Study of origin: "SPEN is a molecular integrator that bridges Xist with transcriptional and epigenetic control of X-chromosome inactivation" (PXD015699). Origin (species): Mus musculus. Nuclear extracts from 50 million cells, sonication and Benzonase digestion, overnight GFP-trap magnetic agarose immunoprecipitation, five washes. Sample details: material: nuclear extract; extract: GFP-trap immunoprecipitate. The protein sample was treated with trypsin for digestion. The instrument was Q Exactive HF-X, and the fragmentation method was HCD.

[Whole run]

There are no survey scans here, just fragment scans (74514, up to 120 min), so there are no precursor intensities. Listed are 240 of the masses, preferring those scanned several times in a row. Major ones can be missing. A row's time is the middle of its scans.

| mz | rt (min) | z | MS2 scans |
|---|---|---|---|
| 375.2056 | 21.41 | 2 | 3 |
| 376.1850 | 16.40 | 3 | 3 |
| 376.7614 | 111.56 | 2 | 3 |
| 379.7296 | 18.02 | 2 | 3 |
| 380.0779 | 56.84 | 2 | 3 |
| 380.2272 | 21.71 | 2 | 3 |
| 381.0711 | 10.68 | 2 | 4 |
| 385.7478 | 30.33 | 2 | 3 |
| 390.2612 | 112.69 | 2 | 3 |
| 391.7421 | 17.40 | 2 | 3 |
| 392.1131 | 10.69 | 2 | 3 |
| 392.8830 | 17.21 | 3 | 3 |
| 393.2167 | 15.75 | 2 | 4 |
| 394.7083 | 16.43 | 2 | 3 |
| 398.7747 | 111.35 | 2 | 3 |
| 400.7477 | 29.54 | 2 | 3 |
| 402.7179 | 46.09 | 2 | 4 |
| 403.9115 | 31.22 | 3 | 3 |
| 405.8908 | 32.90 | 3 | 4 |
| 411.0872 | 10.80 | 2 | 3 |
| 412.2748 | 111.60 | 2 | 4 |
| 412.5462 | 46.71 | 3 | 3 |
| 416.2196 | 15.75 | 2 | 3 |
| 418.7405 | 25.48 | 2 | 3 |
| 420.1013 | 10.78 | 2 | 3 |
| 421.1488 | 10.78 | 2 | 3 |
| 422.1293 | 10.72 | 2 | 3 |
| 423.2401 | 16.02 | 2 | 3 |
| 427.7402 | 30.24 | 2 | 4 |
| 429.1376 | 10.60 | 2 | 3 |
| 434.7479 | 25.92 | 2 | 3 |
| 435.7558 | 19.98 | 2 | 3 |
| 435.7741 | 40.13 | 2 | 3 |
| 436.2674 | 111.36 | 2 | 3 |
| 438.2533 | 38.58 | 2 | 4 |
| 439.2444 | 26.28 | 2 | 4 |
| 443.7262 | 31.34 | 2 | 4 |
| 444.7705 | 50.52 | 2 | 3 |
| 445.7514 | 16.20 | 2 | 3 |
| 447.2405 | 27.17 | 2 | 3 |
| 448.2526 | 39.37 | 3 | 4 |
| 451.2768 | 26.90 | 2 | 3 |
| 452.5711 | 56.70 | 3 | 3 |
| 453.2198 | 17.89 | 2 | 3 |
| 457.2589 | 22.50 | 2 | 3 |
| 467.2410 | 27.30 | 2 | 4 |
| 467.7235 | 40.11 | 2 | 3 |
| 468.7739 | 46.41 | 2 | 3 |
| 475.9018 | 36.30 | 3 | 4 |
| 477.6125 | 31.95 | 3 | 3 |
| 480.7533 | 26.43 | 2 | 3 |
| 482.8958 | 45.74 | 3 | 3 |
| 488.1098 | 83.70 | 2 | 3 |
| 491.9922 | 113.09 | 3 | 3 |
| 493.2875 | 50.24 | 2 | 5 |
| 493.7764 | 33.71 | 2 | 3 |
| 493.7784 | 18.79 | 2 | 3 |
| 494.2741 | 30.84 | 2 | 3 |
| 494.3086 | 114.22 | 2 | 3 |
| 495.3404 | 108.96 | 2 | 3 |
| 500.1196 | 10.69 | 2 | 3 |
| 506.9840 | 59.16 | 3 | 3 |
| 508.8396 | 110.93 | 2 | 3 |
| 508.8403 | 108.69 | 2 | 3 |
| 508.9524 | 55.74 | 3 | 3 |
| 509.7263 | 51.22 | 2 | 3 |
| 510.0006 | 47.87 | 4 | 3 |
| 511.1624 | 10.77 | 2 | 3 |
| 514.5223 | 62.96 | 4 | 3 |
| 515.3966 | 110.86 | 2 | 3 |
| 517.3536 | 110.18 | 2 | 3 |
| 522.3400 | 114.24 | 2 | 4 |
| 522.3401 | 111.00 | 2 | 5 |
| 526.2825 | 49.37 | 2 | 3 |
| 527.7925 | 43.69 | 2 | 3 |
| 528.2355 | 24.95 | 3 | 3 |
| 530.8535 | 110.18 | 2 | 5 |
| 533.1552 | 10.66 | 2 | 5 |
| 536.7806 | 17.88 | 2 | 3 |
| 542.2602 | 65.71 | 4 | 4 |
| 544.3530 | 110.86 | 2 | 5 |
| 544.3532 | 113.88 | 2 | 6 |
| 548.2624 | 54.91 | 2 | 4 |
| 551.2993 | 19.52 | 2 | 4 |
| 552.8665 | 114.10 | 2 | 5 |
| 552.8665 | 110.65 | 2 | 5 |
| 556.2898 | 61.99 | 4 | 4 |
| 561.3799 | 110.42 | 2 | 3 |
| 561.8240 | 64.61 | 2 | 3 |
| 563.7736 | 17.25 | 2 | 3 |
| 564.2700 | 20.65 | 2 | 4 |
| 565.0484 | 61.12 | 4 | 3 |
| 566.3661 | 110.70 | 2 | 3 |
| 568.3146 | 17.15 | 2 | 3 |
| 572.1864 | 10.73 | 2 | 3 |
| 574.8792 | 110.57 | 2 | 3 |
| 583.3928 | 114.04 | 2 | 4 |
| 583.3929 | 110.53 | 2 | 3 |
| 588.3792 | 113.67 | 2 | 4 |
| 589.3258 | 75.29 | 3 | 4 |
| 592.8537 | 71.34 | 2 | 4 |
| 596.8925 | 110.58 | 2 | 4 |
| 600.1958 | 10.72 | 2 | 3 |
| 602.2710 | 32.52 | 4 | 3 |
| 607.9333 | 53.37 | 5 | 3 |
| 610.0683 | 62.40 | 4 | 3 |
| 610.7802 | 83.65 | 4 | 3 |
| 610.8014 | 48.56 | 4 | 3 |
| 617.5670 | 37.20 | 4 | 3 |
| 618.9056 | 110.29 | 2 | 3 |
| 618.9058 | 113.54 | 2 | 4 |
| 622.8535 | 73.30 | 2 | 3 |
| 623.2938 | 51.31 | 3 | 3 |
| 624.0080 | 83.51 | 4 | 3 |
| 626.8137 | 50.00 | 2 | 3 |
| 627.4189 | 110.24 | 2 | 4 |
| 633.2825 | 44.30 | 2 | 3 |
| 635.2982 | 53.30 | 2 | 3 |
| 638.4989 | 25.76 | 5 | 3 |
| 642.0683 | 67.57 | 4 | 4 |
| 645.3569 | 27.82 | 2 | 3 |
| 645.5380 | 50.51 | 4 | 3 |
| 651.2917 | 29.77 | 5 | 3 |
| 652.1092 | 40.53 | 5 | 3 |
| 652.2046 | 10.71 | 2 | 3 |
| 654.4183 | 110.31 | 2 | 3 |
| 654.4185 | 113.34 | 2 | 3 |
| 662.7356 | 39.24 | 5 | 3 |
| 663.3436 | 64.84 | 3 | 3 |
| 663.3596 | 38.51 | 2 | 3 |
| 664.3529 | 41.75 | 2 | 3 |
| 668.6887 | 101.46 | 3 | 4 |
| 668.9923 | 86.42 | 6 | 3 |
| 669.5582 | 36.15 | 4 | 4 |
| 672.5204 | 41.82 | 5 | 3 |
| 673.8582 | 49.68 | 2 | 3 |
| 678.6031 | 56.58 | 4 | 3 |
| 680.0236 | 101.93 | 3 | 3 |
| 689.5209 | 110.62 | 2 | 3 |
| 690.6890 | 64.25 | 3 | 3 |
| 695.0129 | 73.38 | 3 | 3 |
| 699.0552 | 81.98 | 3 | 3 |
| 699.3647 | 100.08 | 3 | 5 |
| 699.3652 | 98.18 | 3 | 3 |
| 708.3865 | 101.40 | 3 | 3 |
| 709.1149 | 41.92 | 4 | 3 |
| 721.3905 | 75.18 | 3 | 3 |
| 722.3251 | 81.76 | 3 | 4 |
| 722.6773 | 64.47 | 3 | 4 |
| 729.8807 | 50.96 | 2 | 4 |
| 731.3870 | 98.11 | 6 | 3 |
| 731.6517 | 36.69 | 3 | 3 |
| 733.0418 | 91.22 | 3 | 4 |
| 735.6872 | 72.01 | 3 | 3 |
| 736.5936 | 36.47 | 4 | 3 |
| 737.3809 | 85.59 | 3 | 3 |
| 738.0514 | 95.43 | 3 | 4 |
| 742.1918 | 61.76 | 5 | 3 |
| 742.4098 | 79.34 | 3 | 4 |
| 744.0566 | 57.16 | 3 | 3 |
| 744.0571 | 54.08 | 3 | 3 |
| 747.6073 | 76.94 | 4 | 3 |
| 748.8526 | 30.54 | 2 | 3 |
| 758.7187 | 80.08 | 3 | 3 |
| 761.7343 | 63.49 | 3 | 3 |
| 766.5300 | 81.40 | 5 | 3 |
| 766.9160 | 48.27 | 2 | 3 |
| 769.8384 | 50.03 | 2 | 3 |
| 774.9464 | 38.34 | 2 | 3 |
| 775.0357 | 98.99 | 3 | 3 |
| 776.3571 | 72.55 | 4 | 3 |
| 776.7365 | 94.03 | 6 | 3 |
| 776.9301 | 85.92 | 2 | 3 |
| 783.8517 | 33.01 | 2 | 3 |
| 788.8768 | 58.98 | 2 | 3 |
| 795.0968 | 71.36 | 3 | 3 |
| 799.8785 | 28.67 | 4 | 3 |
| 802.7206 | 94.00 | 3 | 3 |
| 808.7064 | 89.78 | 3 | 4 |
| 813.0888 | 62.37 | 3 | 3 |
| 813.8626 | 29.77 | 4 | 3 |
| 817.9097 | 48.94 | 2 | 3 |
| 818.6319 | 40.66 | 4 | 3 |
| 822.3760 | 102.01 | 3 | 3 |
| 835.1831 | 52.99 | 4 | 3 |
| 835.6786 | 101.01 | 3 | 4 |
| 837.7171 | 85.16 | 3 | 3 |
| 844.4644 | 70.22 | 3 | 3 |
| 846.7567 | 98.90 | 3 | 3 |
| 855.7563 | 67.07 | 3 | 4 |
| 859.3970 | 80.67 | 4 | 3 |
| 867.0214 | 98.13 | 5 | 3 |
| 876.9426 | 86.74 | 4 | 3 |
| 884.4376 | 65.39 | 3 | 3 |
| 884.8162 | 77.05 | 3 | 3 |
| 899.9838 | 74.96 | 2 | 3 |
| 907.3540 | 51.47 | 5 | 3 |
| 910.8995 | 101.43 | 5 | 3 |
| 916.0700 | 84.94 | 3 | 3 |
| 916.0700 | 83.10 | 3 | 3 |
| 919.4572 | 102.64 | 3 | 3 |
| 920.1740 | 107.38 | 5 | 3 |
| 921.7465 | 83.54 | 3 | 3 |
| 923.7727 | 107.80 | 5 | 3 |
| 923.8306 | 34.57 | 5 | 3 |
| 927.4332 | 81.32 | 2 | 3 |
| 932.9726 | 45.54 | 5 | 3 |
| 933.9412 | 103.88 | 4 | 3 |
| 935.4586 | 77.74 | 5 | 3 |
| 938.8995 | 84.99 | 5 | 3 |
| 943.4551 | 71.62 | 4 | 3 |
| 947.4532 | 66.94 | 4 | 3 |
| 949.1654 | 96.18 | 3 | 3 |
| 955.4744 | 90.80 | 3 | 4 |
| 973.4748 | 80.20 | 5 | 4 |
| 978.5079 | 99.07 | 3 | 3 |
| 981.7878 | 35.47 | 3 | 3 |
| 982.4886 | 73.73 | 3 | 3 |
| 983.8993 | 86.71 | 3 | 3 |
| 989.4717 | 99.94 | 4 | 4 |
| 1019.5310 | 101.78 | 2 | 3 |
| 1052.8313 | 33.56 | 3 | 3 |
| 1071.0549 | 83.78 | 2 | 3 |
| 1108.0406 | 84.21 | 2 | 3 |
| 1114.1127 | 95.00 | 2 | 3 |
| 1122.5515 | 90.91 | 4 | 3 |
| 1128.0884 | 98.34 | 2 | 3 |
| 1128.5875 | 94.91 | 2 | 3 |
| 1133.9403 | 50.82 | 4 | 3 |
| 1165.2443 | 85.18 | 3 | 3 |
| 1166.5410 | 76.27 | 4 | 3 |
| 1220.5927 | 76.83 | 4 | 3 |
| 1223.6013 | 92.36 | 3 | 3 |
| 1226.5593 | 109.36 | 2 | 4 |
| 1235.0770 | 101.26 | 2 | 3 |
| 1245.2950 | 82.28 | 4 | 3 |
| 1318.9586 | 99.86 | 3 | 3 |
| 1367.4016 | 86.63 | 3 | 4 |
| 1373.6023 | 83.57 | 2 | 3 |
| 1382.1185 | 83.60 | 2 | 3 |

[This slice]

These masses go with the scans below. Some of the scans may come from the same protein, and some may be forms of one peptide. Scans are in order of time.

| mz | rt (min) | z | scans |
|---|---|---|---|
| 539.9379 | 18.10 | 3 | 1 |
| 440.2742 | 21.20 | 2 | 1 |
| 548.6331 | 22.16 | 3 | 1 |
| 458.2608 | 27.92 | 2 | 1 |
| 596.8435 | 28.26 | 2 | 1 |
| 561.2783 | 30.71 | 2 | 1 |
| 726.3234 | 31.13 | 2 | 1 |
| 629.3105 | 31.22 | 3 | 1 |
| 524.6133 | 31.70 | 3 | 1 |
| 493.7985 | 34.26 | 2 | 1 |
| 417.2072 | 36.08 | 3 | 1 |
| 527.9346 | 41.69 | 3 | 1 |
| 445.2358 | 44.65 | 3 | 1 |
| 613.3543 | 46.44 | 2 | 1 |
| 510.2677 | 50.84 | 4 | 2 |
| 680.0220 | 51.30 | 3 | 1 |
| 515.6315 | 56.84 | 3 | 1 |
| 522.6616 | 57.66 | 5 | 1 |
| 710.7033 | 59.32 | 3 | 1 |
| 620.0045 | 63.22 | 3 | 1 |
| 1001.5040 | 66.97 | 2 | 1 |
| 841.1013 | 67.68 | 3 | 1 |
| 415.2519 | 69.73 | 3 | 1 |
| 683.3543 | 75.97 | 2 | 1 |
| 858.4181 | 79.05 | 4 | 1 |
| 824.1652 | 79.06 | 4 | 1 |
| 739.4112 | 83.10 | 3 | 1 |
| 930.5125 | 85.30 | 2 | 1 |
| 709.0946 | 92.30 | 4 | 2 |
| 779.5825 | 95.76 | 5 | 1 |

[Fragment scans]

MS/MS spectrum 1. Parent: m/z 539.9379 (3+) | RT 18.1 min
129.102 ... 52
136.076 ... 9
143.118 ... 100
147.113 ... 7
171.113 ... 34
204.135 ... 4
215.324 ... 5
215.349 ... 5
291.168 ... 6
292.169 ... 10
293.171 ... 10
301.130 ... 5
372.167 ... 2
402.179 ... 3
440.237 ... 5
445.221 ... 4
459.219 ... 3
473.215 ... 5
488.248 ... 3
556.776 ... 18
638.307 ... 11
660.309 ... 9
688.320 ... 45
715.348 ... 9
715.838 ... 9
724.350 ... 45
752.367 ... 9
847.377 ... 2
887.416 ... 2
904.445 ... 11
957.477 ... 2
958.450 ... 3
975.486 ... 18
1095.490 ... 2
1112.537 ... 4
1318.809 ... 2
Putative peptide: AVATYHANTEREQK - 0.90
Protein: SWI/SNF-related matrix-associated actin-dependent regulator of chromatin subfamily A member 4 (Smarca4, Q3TKT4)
Fragment ions: y1-H2O = 129.102, Imm-Y = 136.076, a2 = 143.118, y1 = 147.113, b2 = 171.113, int YH = 301.130, int YHA = 372.167, int TYH = 402.179, int ATYH = 473.215, y8^2 = 488.248, y9^2 = 556.776, y10^2 = 638.307, y12-H2O^2 = 715.348, y12-NH3^2 = 715.838, y12^2 = 724.350, y7-NH3 = 887.416, y7 = 904.445, y8-H2O = 957.477, y8 = 975.486, y9 = 1112.537

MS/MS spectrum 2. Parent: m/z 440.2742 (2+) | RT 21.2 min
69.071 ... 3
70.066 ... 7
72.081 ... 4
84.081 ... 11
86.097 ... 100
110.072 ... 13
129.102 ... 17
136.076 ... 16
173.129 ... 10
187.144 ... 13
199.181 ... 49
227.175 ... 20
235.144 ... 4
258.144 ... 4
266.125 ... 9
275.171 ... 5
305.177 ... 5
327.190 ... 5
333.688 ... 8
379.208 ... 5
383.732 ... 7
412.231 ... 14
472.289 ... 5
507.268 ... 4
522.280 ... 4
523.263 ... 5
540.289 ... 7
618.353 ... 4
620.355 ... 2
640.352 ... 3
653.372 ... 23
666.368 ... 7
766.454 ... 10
Putative peptide: ILIQHQK - 0.99
Protein: BUB3-interacting and GLEBS motif-containing protein ZNF207 (Znf207, Q9JMD0)
Fragment ions: Imm-K-NH3 = 84.081, Imm-L/I = 86.097, Imm-H = 110.072, y1-H2O = 129.102, a2 = 199.181, b2 = 227.175, y2-NH3 = 258.144, int QH = 266.125, y2 = 275.171, y5^2 = 327.190, int IQH = 379.208, y6^2 = 383.732, y3 = 412.231, int IQHQ = 507.268, y4-H2O = 522.280, y4-NH3 = 523.263, y4 = 540.289, y5 = 653.372, y6 = 766.454

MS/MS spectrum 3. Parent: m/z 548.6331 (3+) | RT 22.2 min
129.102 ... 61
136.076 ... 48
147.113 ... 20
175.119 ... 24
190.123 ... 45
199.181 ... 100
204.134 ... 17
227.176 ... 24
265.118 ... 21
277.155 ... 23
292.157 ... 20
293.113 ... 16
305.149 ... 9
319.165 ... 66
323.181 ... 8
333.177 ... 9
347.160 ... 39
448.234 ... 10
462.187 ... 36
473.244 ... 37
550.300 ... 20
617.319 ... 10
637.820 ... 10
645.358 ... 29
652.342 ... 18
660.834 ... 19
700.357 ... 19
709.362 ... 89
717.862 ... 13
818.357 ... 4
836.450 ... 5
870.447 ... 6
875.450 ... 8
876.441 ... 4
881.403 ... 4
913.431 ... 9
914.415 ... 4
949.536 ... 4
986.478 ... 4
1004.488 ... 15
Putative peptide: IIPSTKEETPSKEGK - 0.99
Protein: MAGUK p55 subfamily member 7 (Mpp7, Q8BVD5)
Fragment ions: y1-H2O = 129.102, y1 = 147.113, a2 = 199.181, y2 = 204.134, b2 = 227.176, y6^2 = 323.181, y3 = 333.177, y13^3 = 473.244, y11^2 = 617.319, y6 = 645.358, y12^2 = 660.834, y13-H2O^2 = 700.357, y13^2 = 709.362, y8 = 875.450, y9-H2O = 986.478, y9 = 1004.488

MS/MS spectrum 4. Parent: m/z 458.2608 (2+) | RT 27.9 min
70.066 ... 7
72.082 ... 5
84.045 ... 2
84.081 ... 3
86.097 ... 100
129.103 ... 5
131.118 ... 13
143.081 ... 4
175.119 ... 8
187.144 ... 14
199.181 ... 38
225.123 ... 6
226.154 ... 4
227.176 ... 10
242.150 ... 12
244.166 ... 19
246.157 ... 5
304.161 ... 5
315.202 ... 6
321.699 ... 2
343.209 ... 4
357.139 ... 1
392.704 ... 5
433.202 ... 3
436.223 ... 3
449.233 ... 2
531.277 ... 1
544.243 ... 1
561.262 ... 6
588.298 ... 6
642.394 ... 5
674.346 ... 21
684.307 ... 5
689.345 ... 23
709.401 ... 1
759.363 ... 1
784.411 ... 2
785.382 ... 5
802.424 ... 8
Putative peptide: ILTGTDAPK - 0.99
Protein: SWI/SNF-related matrix-associated actin-dependent regulator of chromatin subfamily A member 4 (Smarca4, Q3TKT4)
Fragment ions: Imm-P = 70.066, Imm-K-NH3 = 84.081, Imm-L/I = 86.097, y1-H2O = 129.103, a2 = 199.181, y2-H2O = 226.154, b2 = 227.176, y2 = 244.166, y3 = 315.202, y5 = 531.277, y6 = 588.298, y7 = 689.345, y8 = 802.424

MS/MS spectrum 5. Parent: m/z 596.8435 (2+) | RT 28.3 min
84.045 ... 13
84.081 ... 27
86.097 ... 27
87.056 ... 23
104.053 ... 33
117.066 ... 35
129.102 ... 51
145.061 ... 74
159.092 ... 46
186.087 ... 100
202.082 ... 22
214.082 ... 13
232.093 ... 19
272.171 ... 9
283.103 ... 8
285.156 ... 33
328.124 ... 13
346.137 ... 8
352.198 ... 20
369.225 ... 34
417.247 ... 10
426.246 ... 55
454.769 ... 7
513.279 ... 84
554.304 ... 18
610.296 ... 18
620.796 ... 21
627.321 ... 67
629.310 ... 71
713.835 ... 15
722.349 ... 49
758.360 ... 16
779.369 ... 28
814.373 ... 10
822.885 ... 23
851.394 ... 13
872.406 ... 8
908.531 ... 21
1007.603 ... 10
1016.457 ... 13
Putative peptide: GQVLQLHAGAAK - 0.90
Protein: Peroxisomal 2,4-dienoyl-CoA reductase [(3E)-enoyl-CoA-producing] (Decr2, Q9WV68)
Fragment ions: Imm-Q-NH3 = 84.045, Imm-K-NH3 = 84.081, Imm-L/I = 86.097, y1-H2O = 129.102, b2 = 186.087, b3 = 285.156, y5 = 417.247, y9^2 = 454.769, y6 = 554.304, y9 = 908.531, y10 = 1007.603

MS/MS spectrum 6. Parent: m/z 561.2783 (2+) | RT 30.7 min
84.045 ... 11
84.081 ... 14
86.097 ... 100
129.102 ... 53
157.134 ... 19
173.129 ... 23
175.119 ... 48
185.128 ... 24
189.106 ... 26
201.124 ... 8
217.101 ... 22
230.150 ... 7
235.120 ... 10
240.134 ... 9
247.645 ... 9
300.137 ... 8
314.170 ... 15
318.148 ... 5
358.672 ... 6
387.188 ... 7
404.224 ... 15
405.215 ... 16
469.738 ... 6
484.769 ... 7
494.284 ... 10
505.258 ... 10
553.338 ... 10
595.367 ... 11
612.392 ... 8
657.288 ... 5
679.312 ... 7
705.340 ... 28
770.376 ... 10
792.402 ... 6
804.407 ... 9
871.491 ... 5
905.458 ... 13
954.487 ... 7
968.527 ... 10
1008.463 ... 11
Putative peptide: LCTVNSVEEK - 0.90
Protein: SWI/SNF-related matrix-associated actin-dependent regulator of chromatin subfamily A member 4 (Smarca4, Q3TKT4) (or a close relative)
Fragment ions: Imm-E-H2O = 84.045, Imm-K-NH3 = 84.081, Imm-L/I = 86.097, y1-H2O = 129.102, a2 = 189.106, b2 = 217.101, b3-H2O = 300.137, b3 = 318.148, y3-H2O = 387.188, y6 = 705.340, y7 = 804.407, y8 = 905.458, y9 = 1008.463

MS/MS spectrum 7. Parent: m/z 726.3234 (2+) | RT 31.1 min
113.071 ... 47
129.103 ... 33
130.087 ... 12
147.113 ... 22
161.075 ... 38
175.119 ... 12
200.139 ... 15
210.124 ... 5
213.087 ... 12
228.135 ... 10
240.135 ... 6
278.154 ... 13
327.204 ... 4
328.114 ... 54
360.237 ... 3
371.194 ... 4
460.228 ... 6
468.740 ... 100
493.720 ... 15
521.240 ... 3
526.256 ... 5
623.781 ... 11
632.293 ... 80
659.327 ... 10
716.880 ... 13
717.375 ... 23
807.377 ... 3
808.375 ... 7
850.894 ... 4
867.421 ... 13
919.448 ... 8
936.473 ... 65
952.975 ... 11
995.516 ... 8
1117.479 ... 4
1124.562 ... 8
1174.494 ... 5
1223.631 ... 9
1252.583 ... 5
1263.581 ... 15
Putative peptide: GMPDDPRYNQMK - 0.90
Protein: SWI/SNF-related matrix-associated actin-dependent regulator of chromatin subfamily A member 4 (Smarca4, Q3TKT4)
Fragment ions: y1-H2O = 129.103, y1-NH3 = 130.087, y1 = 147.113, a2 = 161.075, int PD = 213.087, y2 = 278.154, int PDD = 328.114, y7-NH3^2 = 460.228, y7^2 = 468.740, y8^2 = 526.256, y10-NH3^2 = 623.781, y10^2 = 632.293, int PRYNQ = 659.327, y7-NH3 = 919.448, y7 = 936.473, b10 = 1174.494, y10 = 1263.581

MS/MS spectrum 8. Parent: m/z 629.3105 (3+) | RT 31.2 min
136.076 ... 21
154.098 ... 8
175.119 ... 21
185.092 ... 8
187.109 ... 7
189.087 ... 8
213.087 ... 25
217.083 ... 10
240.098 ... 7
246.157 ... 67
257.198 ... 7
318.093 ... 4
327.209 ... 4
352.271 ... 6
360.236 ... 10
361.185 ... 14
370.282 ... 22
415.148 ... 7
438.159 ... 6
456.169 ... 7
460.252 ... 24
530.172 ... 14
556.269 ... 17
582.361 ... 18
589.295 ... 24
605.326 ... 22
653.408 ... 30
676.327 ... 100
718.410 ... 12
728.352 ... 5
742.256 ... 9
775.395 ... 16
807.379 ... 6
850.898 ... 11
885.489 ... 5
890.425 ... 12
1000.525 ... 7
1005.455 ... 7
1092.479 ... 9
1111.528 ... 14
Putative peptide: KKIPDPDSDDVSEVDAR - 0.99
Protein: SWI/SNF-related matrix-associated actin-dependent regulator of chromatin subfamily A member 4 (Smarca4, Q3TKT4)
Fragment ions: y1 = 175.119, int PD-CO = 185.092, int VS = 187.109, int SE-CO = 189.087, int PD = 213.087, int SE = 217.083, y2 = 246.157, b2 = 257.198, int DSD = 318.093, b3-H2O = 352.271, y3 = 361.185, b3 = 370.282, int DPDS = 415.148, y4 = 460.252, int PDSDD = 530.172, b10^2 = 556.269, b5 = 582.361, y5 = 589.295, y6 = 676.327, y7 = 775.395, y8 = 890.425, y9 = 1005.455, y10 = 1092.479, b10 = 1111.528

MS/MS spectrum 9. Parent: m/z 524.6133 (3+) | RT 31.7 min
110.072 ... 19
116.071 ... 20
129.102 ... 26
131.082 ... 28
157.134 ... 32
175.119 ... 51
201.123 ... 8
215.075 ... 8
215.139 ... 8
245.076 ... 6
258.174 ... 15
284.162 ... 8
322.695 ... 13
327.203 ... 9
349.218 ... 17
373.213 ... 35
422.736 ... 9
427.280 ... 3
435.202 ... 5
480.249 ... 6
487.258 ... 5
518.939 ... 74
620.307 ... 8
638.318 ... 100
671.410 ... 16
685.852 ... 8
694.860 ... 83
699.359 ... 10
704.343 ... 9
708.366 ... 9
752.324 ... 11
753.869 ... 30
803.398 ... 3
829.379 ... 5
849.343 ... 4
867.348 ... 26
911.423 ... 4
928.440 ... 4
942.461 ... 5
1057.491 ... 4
Putative peptide: QSNLREAEEALRR - 0.90
Protein: Transcription initiation factor TFIID subunit 5 (Taf5, Q8C092)
Fragment ions: y1 = 175.119, y4^2 = 258.174, y5^2 = 322.695, y7^2 = 422.736, y3-NH3 = 427.280, y8^2 = 487.258, prec-NH3^3 = 518.939, b12^2 = 699.359, b8-NH3 = 911.423, b8 = 928.440, b9 = 1057.491

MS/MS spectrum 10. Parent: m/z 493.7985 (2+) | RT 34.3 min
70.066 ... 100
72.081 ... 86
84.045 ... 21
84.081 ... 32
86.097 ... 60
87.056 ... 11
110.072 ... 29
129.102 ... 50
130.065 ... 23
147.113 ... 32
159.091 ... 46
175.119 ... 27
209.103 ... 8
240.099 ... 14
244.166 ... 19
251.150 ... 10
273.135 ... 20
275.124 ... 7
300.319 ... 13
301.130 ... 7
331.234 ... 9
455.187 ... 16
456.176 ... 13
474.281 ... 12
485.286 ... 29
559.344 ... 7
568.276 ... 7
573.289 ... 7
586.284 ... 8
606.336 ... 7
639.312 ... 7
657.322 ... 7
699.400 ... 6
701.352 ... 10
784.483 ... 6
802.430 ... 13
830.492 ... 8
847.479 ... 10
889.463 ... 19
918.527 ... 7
Putative peptide: RAFVPQLR - 0.55
Protein: SWI/SNF-related matrix-associated actin-dependent regulator of chromatin subfamily A member 4 (Smarca4, Q3TKT4), if the peptide is right
Fragment ions: Imm-P = 70.066, Imm-V = 72.081, Imm-Q-NH3 = 84.045, Imm-L/I = 86.097, y1 = 175.119, b4 = 474.281, prec-NH3^2 = 485.286, b6 = 699.400, y7 = 830.492

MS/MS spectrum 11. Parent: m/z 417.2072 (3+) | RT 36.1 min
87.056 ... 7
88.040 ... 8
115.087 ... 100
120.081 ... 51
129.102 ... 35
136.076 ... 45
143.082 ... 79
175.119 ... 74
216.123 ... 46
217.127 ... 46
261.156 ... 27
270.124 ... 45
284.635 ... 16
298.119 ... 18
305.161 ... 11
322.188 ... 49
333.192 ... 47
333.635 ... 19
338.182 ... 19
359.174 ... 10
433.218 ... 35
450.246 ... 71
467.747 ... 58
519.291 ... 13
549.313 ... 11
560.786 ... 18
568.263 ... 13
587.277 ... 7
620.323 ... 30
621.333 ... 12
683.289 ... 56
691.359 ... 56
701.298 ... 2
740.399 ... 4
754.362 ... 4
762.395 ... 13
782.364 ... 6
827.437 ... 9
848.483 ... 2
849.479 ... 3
Putative peptide: EWNRDVQFR - 0.99
Protein: Signal recognition particle 19 kDa protein (Srp19, Q9D7A6)
Fragment ions: Imm-N = 87.056, Imm-D = 88.040, Imm-F = 120.081, y1 = 175.119, b4-H2O^2 = 284.635, b2-H2O = 298.119, y2-NH3 = 305.161, y2 = 322.188, y3-NH3 = 433.218, y3 = 450.246, y7^2 = 467.747, y4 = 549.313, y8^2 = 560.786, b4-H2O = 568.263, b5-H2O = 683.289, b5 = 701.298, b6-H2O = 782.364

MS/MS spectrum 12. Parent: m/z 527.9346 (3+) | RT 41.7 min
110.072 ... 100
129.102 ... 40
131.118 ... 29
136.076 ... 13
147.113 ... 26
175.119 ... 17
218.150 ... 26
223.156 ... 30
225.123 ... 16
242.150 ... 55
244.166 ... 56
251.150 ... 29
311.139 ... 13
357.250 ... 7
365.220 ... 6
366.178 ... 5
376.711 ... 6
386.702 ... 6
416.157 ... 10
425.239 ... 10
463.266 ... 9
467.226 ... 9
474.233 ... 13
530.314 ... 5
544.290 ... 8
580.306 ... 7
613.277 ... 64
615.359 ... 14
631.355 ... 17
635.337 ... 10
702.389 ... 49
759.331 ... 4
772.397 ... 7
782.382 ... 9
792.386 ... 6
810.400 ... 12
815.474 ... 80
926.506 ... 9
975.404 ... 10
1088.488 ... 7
Putative peptide: HLDTLTEHYDIPK - 0.99
Protein: Protein FAM32A (Fam32a, Q9CR80)
Fragment ions: Imm-H = 110.072, y1-H2O = 129.102, Imm-Y = 136.076, y1 = 147.113, a2 = 223.156, y2 = 244.166, b2 = 251.150, y3 = 357.250, b3 = 366.178, y6^2 = 386.702, int HYD = 416.157, b4 = 467.226, b8^2 = 474.233, b5 = 580.306, b10^2 = 613.277, y5 = 635.337, y6 = 772.397, b7-H2O = 792.386, b7 = 810.400

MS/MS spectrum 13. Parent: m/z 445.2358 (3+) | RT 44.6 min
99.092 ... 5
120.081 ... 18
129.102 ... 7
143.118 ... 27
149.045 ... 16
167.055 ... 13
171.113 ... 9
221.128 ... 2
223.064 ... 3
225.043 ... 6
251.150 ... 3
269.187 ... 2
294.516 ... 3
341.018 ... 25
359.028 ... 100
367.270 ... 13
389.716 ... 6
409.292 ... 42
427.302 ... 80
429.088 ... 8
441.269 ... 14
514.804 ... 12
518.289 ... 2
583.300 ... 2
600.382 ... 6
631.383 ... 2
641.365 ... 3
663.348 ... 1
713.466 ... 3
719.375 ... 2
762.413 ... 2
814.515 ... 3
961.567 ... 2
Putative peptide: APGFAQMLKDGAK - 0.90
Protein: T-complex protein 1 subunit theta (Cct8, P42932)
Fragment ions: Imm-F = 120.081, y1-H2O = 129.102, y5 = 518.289, y11^2 = 583.300, y6 = 631.383, y7 = 762.413

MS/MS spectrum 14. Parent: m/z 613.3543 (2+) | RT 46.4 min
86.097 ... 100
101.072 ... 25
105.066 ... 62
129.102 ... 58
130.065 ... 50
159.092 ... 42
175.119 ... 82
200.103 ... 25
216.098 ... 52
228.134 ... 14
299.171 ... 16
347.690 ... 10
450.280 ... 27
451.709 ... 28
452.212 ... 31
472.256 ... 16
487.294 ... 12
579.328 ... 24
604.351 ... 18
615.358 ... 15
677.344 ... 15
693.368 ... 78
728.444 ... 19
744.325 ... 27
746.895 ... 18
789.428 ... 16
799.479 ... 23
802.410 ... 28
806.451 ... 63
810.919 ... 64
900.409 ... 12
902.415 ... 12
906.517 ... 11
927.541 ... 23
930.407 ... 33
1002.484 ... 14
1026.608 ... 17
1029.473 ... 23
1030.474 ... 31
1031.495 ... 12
Putative peptide: QAVQALQALQR - 0.99
Protein: Polyhomeotic-like protein 1 (Phc1, Q64028)
Fragment ions: Imm-L/I = 86.097, a1 = 101.072, y1 = 175.119, b2 = 200.103, b3 = 299.171, y4 = 487.294, prec-H2O^2 = 604.351, y5 = 615.358, y6 = 728.444, y7 = 799.479, y8 = 927.541, y9 = 1026.608

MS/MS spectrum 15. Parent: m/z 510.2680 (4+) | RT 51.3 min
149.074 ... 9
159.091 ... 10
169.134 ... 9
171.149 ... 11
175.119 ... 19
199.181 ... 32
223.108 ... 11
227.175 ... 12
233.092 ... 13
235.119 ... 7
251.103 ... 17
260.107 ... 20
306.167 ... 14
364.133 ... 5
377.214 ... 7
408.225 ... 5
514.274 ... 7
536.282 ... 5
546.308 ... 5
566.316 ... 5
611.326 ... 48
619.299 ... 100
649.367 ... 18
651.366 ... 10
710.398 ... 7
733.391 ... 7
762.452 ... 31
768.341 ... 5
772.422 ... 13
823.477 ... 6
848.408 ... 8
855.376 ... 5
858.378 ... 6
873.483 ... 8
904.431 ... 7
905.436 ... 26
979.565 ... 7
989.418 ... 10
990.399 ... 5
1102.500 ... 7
Putative peptide: LLMSDAQHYGVIVPHTTR - 0.90
Protein: MAGUK p55 subfamily member 7 (Mpp7, Q8BVD5)
Fragment ions: y1 = 175.119, a2 = 199.181, b2 = 227.175, y5^2 = 306.167, y3 = 377.214, y4 = 514.274, y5 = 611.326, y6 = 710.398, y7 = 823.477, y9 = 979.565

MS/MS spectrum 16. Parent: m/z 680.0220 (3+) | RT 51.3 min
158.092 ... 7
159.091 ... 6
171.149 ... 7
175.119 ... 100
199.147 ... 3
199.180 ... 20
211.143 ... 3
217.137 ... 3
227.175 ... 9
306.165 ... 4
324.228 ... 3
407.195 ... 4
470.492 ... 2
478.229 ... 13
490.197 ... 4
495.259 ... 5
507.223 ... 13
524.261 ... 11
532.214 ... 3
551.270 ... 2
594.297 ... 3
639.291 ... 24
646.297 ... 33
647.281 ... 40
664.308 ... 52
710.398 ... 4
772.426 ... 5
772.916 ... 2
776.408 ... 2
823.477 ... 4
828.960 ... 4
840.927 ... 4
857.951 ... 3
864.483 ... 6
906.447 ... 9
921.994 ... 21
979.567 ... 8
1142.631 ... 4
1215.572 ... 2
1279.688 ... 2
The same neutral mass as scan 15, at another charge and at about the same time. The peaks in common include that scan's b2, y1, y5^2, y6, y7 and y9.
Putative peptide: LLMSDAQHYGVIVPHTTR - 0.99
Protein: MAGUK p55 subfamily member 7 (Mpp7, Q8BVD5)
Fragment ions: y1-NH3 = 158.092, y1 = 175.119, a2 = 199.180, b2 = 227.175, y5^2 = 306.165, y5-NH3 = 594.297, y6 = 710.398, y7 = 823.477, y15^2 = 840.927, y16^2 = 906.447, y9 = 979.567, y10 = 1142.631, b11 = 1215.572, y11 = 1279.688

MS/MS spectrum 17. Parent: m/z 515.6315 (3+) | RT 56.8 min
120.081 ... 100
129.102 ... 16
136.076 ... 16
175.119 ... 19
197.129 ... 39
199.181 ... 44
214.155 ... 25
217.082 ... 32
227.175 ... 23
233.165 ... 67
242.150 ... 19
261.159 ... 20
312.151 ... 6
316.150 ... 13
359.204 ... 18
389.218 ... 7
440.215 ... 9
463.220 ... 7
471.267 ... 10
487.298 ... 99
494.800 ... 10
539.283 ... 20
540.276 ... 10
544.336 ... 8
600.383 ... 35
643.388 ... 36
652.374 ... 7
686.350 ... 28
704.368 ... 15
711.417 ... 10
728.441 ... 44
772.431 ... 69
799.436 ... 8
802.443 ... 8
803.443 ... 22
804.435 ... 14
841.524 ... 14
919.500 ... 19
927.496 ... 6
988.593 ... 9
Putative peptide: QLSEVFIQLPSRK - 0.99
Protein: SWI/SNF-related matrix-associated actin-dependent regulator of chromatin subfamily A member 4 (Smarca4, Q3TKT4) (or a close relative)
Fragment ions: Imm-F = 120.081, y1-H2O = 129.102, a2 = 214.155, int SE = 217.082, int FI-CO = 233.165, b2 = 242.150, int FI = 261.159, int SEV = 316.150, int FIQ = 389.218, b4-H2O = 440.215, int SEVF = 463.220, y4 = 487.298, y8^2 = 494.800, b5-H2O = 539.283, y9^2 = 544.336, y5 = 600.383, y11^2 = 652.374, b6-H2O = 686.350, b6 = 704.368, y6-NH3 = 711.417, y6 = 728.441, b7-H2O = 799.436, y7 = 841.524, b8-H2O = 927.496, y8 = 988.593

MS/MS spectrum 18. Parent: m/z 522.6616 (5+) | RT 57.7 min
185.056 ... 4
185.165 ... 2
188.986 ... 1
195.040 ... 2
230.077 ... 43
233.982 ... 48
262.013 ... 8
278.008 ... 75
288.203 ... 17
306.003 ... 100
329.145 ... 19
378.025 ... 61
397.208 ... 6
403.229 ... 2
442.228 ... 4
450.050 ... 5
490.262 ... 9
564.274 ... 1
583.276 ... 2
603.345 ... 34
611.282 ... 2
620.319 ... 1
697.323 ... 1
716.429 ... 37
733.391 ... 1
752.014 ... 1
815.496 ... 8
Putative peptide: [Gln->pyro-Glu]-QRVEDFNRHLDTLTEHYDIPK - 0.60
Protein: Protein FAM32A (Fam32a, Q9CR80), if the peptide is right
Fragment ions: b9^2 = 583.276, b5 = 611.282, b11^2 = 697.323

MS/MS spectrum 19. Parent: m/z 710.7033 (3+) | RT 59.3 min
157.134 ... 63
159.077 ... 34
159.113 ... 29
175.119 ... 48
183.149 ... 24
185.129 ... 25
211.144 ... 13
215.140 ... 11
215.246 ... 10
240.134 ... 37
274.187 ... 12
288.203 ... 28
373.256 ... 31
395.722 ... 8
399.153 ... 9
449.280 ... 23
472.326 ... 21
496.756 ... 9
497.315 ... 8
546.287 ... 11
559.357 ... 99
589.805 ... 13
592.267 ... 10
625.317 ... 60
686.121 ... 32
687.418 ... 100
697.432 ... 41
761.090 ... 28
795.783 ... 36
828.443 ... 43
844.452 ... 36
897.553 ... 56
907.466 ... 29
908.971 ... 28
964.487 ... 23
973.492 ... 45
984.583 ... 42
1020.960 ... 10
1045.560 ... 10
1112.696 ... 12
Putative peptide: AIEEGTLEEIEEEVRQKK - 0.90
Protein: SWI/SNF-related matrix-associated actin-dependent regulator of chromatin subfamily A member 4 (Smarca4, Q3TKT4)
Fragment ions: a2 = 157.134, b2 = 185.129, y14^2 = 844.452, y15^2 = 908.971, y16-H2O^2 = 964.487, y16^2 = 973.492, y8 = 1045.560

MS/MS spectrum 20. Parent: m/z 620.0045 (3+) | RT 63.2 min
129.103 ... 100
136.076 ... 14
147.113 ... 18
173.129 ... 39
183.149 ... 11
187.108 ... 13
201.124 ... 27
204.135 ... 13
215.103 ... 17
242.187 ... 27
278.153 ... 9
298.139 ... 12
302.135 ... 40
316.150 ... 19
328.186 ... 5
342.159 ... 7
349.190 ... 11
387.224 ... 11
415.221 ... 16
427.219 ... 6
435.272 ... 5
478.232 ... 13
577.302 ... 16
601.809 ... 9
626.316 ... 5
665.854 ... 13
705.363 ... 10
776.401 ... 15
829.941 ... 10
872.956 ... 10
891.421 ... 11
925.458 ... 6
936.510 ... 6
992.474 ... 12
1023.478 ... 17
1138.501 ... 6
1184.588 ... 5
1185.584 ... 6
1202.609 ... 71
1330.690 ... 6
Putative peptide: LSDVLKPLTDAQVEAMK - 0.99
Protein: Symplekin (Sympk, Q80X82)
Fragment ions: y1-H2O = 129.103, y1 = 147.113, a2 = 173.129, int DV-CO = 187.108, b2 = 201.124, int DV = 215.103, int LK = 242.187, y2 = 278.153, b3-H2O = 298.139, int SDV = 302.135, b3 = 316.150, int DVL = 328.186, y3 = 349.190, a4 = 387.224, b4 = 415.221, int PLTD = 427.219, y4 = 478.232, y5 = 577.302, y11^2 = 601.809, int PLTDAQ = 626.316, y12^2 = 665.854, y6 = 705.363, y7 = 776.401, y16^2 = 872.956, y8 = 891.421, y9 = 992.474, y11-H2O = 1184.588, y11-NH3 = 1185.584, y11 = 1202.609, y12 = 1330.690

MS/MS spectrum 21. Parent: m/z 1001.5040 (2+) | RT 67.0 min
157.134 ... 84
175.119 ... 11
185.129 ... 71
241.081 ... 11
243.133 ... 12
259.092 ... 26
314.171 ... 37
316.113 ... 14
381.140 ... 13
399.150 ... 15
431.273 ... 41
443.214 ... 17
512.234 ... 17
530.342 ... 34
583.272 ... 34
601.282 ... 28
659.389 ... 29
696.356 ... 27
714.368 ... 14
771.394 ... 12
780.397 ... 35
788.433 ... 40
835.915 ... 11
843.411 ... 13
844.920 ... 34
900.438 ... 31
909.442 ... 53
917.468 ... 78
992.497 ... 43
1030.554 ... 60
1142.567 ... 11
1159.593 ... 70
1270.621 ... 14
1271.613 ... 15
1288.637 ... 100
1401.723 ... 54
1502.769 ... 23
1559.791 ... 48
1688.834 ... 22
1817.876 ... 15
Against scan 19, this peptide measures about 128.09 Da lighter. Recurring here: that scan's b2. Shifted by that mass, divided by the ion's charge: scan 19's y8 to 917.468 (y7 here), y14^2 to 780.397 (y13^2 here), y15^2 to 844.920 (y14^2 here), y16^2 to 909.442 (y15^2 here).
Putative peptide: AIEEGTLEEIEEEVRQK - 0.99
Protein: SWI/SNF-related matrix-associated actin-dependent regulator of chromatin subfamily A member 4 (Smarca4, Q3TKT4)
Fragment ions: a2 = 157.134, b2 = 185.129, int EE-H2O = 241.081, int IE = 243.133, int EE = 259.092, b3 = 314.171, int EEG = 316.113, y3 = 431.273, b4 = 443.214, y4 = 530.342, b6-H2O = 583.272, b6 = 601.282, y5 = 659.389, b7-H2O = 696.356, b7 = 714.368, y6-NH3 = 771.394, y13^2 = 780.397, y6 = 788.433, y14-H2O^2 = 835.915, b8 = 843.411, y14^2 = 844.920, y7-NH3 = 900.438, y15^2 = 909.442, y7 = 917.468, prec-H2O^2 = 992.497, y8 = 1030.554, y9-NH3 = 1142.567, y9 = 1159.593, y10-H2O = 1270.621, y10-NH3 = 1271.613, y10 = 1288.637, y11 = 1401.723, y12 = 1502.769, y13 = 1559.791, y14 = 1688.834, y15 = 1817.876

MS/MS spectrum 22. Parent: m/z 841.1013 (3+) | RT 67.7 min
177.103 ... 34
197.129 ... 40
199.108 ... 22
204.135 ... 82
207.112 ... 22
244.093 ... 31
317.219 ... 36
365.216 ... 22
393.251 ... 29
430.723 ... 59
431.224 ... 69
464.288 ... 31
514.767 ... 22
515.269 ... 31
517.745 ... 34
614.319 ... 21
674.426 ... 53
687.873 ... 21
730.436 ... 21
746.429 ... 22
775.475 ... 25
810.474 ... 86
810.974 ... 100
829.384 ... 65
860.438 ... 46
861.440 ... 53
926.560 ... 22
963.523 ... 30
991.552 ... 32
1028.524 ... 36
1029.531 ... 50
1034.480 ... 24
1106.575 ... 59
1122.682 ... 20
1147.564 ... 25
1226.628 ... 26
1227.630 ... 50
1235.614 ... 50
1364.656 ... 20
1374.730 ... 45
Putative peptide: SFTPHQQAHIPNSIMTILEATGK - 0.60
Protein: Symplekin (Sympk, Q80X82), if the peptide is right
Fragment ions: y2 = 204.135, a2 = 207.112, b9^2 = 517.745, y13^2 = 687.873, y9 = 963.523, b9 = 1034.480, b10 = 1147.564, y13 = 1374.730

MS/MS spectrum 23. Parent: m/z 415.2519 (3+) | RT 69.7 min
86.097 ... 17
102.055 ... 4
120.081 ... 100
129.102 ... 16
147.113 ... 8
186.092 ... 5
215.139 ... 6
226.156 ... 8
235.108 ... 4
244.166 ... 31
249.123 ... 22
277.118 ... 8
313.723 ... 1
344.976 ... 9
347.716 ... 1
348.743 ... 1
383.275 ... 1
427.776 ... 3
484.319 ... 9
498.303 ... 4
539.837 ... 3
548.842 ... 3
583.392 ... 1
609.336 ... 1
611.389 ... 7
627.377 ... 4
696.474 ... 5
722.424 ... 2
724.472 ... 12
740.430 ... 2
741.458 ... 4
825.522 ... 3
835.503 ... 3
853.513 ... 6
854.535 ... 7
Putative peptide: FELLDRILPK - 0.99
Protein: SWI/SNF-related matrix-associated actin-dependent regulator of chromatin subfamily A member 4 (Smarca4, Q3TKT4) (or a close relative)
Fragment ions: Imm-L/I = 86.097, Imm-E = 102.055, Imm-F = 120.081, y1-H2O = 129.102, y1 = 147.113, y2-H2O = 226.156, y2 = 244.166, a2 = 249.123, b2 = 277.118, y5^2 = 313.723, int RIL = 383.275, y7^2 = 427.776, y8^2 = 484.319, int LLDR = 498.303, y9-H2O^2 = 539.837, y9^2 = 548.842, y6 = 741.458

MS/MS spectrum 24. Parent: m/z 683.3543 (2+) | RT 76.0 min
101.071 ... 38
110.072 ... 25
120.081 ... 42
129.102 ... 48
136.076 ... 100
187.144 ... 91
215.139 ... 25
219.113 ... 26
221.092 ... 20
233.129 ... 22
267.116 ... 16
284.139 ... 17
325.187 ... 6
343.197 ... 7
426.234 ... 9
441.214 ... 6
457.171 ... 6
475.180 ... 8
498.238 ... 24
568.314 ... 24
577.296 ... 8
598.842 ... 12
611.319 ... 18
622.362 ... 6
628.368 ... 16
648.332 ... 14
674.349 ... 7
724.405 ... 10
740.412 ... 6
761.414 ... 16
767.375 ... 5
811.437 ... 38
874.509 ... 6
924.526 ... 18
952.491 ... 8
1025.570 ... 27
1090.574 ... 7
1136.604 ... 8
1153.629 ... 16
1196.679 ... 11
Putative peptide: QFDTLLASLDSR - 0.90
Protein: RING finger protein 17 (Rnf17, Q99MV7)
Fragment ions: a1 = 101.071, Imm-F = 120.081, b4-NH3 = 475.180, y5 = 577.296, y6 = 648.332, prec-H2O^2 = 674.349, y7 = 761.414, y8 = 874.509, y10 = 1090.574

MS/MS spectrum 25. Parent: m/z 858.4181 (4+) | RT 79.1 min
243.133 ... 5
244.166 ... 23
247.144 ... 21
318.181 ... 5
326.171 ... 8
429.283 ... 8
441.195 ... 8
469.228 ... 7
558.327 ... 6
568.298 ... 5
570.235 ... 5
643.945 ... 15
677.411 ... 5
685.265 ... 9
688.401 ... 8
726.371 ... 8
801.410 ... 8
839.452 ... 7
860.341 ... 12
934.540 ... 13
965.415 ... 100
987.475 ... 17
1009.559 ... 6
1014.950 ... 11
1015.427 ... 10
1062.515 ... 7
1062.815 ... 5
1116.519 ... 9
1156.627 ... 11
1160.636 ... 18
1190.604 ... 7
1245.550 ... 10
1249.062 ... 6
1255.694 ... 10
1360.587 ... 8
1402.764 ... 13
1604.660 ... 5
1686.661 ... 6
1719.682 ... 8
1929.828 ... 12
Putative peptide: VFFGLLKEPEIEVPLDDEDEEGENEEGKPK - 0.99
Protein: Transcription initiation factor TFIID subunit 5 (Taf5, Q8C092)
Fragment ions: int EI = 243.133, y2 = 244.166, b2 = 247.144, int FGL = 318.181, int EVP = 326.171, y4 = 429.283, int PLDD = 441.195, int EPEI = 469.228, y5 = 558.327, int PEIEV = 568.298, y17^3 = 643.945, int PLDDED = 685.265, y7 = 801.410, y15^2 = 860.341, b8 = 934.540, y17^2 = 965.415, y9 = 987.475, y18^2 = 1014.950, y10 = 1116.519, b10 = 1160.636, y11 = 1245.550, y22^2 = 1249.062, y12 = 1360.587, b12 = 1402.764, y14 = 1604.660, y15 = 1719.682, y17 = 1929.828

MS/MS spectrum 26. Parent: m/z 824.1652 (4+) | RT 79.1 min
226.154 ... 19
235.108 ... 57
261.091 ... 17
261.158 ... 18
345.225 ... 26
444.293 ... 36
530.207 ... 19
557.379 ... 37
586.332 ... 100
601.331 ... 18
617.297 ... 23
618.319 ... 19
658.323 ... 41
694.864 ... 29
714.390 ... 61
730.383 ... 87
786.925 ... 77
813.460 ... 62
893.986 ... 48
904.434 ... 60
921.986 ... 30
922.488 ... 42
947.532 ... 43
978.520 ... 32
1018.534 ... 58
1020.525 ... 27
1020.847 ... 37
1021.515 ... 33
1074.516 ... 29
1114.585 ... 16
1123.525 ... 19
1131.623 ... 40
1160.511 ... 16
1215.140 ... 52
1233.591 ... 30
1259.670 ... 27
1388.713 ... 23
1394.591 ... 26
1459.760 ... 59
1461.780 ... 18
Putative peptide: SFMENQKPTSEDITLIAEQLNMEKEVIR - 0.90
Protein: POU domain, class 2, transcription factor 1 (Pou2f1, P25425)
Fragment ions: int KP = 226.154, b2 = 235.108, int ME = 261.091, int PTSED = 530.207, y11^2 = 694.864, y12^2 = 730.383, y13^2 = 786.925, y15^2 = 893.986, y8 = 1018.534, y26^3 = 1020.525, y9-NH3 = 1114.585, y9 = 1131.623, y21^2 = 1215.140, y10 = 1259.670, y11 = 1388.713, b12 = 1394.591, y12 = 1459.760

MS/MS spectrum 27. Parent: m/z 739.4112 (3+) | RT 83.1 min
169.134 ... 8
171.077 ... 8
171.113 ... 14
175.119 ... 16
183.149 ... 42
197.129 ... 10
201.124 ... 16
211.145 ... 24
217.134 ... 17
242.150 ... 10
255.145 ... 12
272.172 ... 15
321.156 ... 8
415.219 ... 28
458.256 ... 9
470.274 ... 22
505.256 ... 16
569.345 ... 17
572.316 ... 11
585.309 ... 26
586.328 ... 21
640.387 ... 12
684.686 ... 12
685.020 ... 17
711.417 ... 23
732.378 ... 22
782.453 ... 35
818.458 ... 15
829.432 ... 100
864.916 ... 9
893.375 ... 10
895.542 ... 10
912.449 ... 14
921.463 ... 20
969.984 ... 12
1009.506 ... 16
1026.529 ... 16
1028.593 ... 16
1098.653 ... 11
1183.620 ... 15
Putative peptide: QPGSAQAQALGLAQLAAAVPTPR - 0.90
Protein: Polyhomeotic-like protein 1 (Phc1, Q64028)
Fragment ions: y1 = 175.119, int ALG = 242.150, a3 = 255.145, y2 = 272.172, y4 = 470.274, y5 = 569.345, y6 = 640.387, y7 = 711.417, y8 = 782.453, y9 = 895.542, b11 = 1009.506

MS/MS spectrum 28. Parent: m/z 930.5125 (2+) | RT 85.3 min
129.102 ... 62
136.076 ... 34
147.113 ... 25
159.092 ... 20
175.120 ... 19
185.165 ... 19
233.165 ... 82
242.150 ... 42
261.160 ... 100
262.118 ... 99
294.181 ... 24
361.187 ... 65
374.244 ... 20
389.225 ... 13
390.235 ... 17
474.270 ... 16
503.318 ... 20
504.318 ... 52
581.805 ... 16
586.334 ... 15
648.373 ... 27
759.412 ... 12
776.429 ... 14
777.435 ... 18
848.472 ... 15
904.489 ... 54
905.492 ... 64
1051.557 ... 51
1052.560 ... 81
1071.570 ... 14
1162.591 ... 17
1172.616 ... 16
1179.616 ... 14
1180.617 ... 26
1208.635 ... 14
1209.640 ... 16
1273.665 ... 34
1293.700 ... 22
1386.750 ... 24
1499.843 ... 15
Putative peptide: FNVLLTTYEYIIKDK - 0.99
Protein: SWI/SNF-related matrix-associated actin-dependent regulator of chromatin subfamily A member 4 (Smarca4, Q3TKT4) (or a close relative)
Fragment ions: y1-H2O = 129.102, Imm-Y = 136.076, y1 = 147.113, b2 = 262.118, b3 = 361.187, y3 = 390.235, b4 = 474.270, y4 = 503.318, y8 = 1071.570, y9 = 1172.616, y10 = 1273.665, y11 = 1386.750, y12 = 1499.843

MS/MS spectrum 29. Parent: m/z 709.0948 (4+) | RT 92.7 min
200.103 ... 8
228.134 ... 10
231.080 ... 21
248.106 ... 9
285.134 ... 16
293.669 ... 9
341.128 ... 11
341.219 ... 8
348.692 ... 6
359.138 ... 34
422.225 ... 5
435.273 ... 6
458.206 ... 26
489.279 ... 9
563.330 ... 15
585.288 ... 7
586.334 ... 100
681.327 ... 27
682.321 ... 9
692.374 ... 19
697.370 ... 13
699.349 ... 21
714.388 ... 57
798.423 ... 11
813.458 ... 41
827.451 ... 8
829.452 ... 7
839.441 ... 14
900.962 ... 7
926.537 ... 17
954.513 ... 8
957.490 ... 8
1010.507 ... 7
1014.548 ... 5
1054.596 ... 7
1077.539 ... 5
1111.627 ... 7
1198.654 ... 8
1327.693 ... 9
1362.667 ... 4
Putative peptide: FHLDLTHPVEDGIFDSGNFEQFLR - 0.90
Protein: Ribosomal protein eL22-like 1 (Rpl22l1, Q9D7S7)
Fragment ions: b2 = 285.134, y3 = 435.273, y4 = 563.330, b12^2 = 681.327, y5 = 692.374, y6 = 839.441, y8 = 1010.507

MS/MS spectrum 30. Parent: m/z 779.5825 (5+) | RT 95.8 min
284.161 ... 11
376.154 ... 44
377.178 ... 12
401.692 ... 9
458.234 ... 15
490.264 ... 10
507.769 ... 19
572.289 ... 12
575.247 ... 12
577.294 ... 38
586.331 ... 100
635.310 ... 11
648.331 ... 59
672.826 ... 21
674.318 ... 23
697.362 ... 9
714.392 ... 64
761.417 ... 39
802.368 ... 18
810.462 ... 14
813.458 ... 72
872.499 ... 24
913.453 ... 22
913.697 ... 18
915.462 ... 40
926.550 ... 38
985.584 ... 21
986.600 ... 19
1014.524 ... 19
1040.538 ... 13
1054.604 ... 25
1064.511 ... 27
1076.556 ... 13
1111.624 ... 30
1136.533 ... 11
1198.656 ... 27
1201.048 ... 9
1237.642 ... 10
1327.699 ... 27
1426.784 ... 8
Against scan 24, this peptide measures about 2528.18 Da heavier. Shared peaks include that scan's y5, y6 and y7.
Putative peptide: MLDSTQDQTRQETHSLTEAVEKQFDTLLASLDSR - 0.60
Protein: RING finger protein 17 (Rnf17, Q99MV7), if the peptide is right
Fragment ions: y3 = 377.178, y4 = 490.264, y5 = 577.294, y6 = 648.331, y7 = 761.417, b20^2 = 1136.533, b21^2 = 1201.048, y11 = 1237.642

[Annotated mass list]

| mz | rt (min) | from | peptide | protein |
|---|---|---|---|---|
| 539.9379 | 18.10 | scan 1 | AVATYHANTEREQK | Smarca4 |
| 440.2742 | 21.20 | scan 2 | ILIQHQK | Znf207 |
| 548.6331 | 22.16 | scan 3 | IIPSTKEETPSKEGK | Mpp7 |
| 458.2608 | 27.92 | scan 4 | ILTGTDAPK | Smarca4 |
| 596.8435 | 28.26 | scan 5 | GQVLQLHAGAAK | Decr2 |
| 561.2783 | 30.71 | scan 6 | LCTVNSVEEK | Smarca4 (or a close relative) |
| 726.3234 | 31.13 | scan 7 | GMPDDPRYNQMK | Smarca4 |
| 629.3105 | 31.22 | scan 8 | KKIPDPDSDDVSEVDAR | Smarca4 |
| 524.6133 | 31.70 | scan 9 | QSNLREAEEALRR | Taf5 |
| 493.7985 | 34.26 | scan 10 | RAFVPQLR (uncertain) | Smarca4, if the peptide is right |
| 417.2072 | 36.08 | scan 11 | EWNRDVQFR | Srp19 |
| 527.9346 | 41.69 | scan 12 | HLDTLTEHYDIPK | Fam32a |
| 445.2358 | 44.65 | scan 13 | APGFAQMLKDGAK | Cct8 |
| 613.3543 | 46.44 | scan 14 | QAVQALQALQR | Phc1 |
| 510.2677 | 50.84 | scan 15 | LLMSDAQHYGVIVPHTTR | Mpp7 |
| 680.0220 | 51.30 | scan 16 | LLMSDAQHYGVIVPHTTR | Mpp7 |
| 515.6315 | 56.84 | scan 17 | QLSEVFIQLPSRK | Smarca4 (or a close relative) |
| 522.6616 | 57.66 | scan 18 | [Gln->pyro-Glu]-QRVEDFNRHLDTLTEHYDIPK (uncertain) | Fam32a, if the peptide is right |
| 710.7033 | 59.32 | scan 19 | AIEEGTLEEIEEEVRQKK | Smarca4 |
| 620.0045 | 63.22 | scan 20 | LSDVLKPLTDAQVEAMK | Sympk |
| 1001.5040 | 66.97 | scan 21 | AIEEGTLEEIEEEVRQK | Smarca4 |
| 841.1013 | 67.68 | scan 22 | SFTPHQQAHIPNSIMTILEATGK (uncertain) | Sympk, if the peptide is right |
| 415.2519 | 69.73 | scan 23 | FELLDRILPK | Smarca4 (or a close relative) |
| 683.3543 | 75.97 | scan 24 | QFDTLLASLDSR | Rnf17 |
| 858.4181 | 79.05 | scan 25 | VFFGLLKEPEIEVPLDDEDEEGENEEGKPK | Taf5 |
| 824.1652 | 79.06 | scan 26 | SFMENQKPTSEDITLIAEQLNMEKEVIR | Pou2f1 |
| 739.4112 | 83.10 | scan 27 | QPGSAQAQALGLAQLAAAVPTPR | Phc1 |
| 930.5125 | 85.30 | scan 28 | FNVLLTTYEYIIKDK | Smarca4 (or a close relative) |
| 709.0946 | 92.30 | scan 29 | FHLDLTHPVEDGIFDSGNFEQFLR | Rpl22l1 |
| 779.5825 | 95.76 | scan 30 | MLDSTQDQTRQETHSLTEAVEKQFDTLLASLDSR (uncertain) | Rnf17, if the peptide is right |

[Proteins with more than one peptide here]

- Scans 1, 4, 6, 7, 8, 17, 19, 21, 23 and 28: 10 peptides of SWI/SNF-related matrix-associated actin-dependent regulator of chromatin subfamily A member 4 (Smarca4, Q3TKT4). These scans cover residues 83-94, 503-516, 627-635, 688-704, 853-867, 1082-1091, 1204-1213, 1358-1375 and 1446-1458 of its 1613 residues. 4 of the peptides could also come from a close relative. Scan 10 may belong here too.
- Scans 3, 15 and 16: 2 peptides of MAGUK p55 subfamily member 7 (Mpp7, Q8BVD5). These scans cover residues 216-230 and 388-405 of its 576 residues.
- Scans 9 and 25: 2 peptides of Transcription initiation factor TFIID subunit 5 (Taf5, Q8C092). These scans cover residues 107-119 and 373-402 of its 801 residues.
- Scans 14 and 27: 2 peptides of Polyhomeotic-like protein 1 (Phc1, Q64028). These scans cover residues 35-45 and 539-561 of its 1010 residues.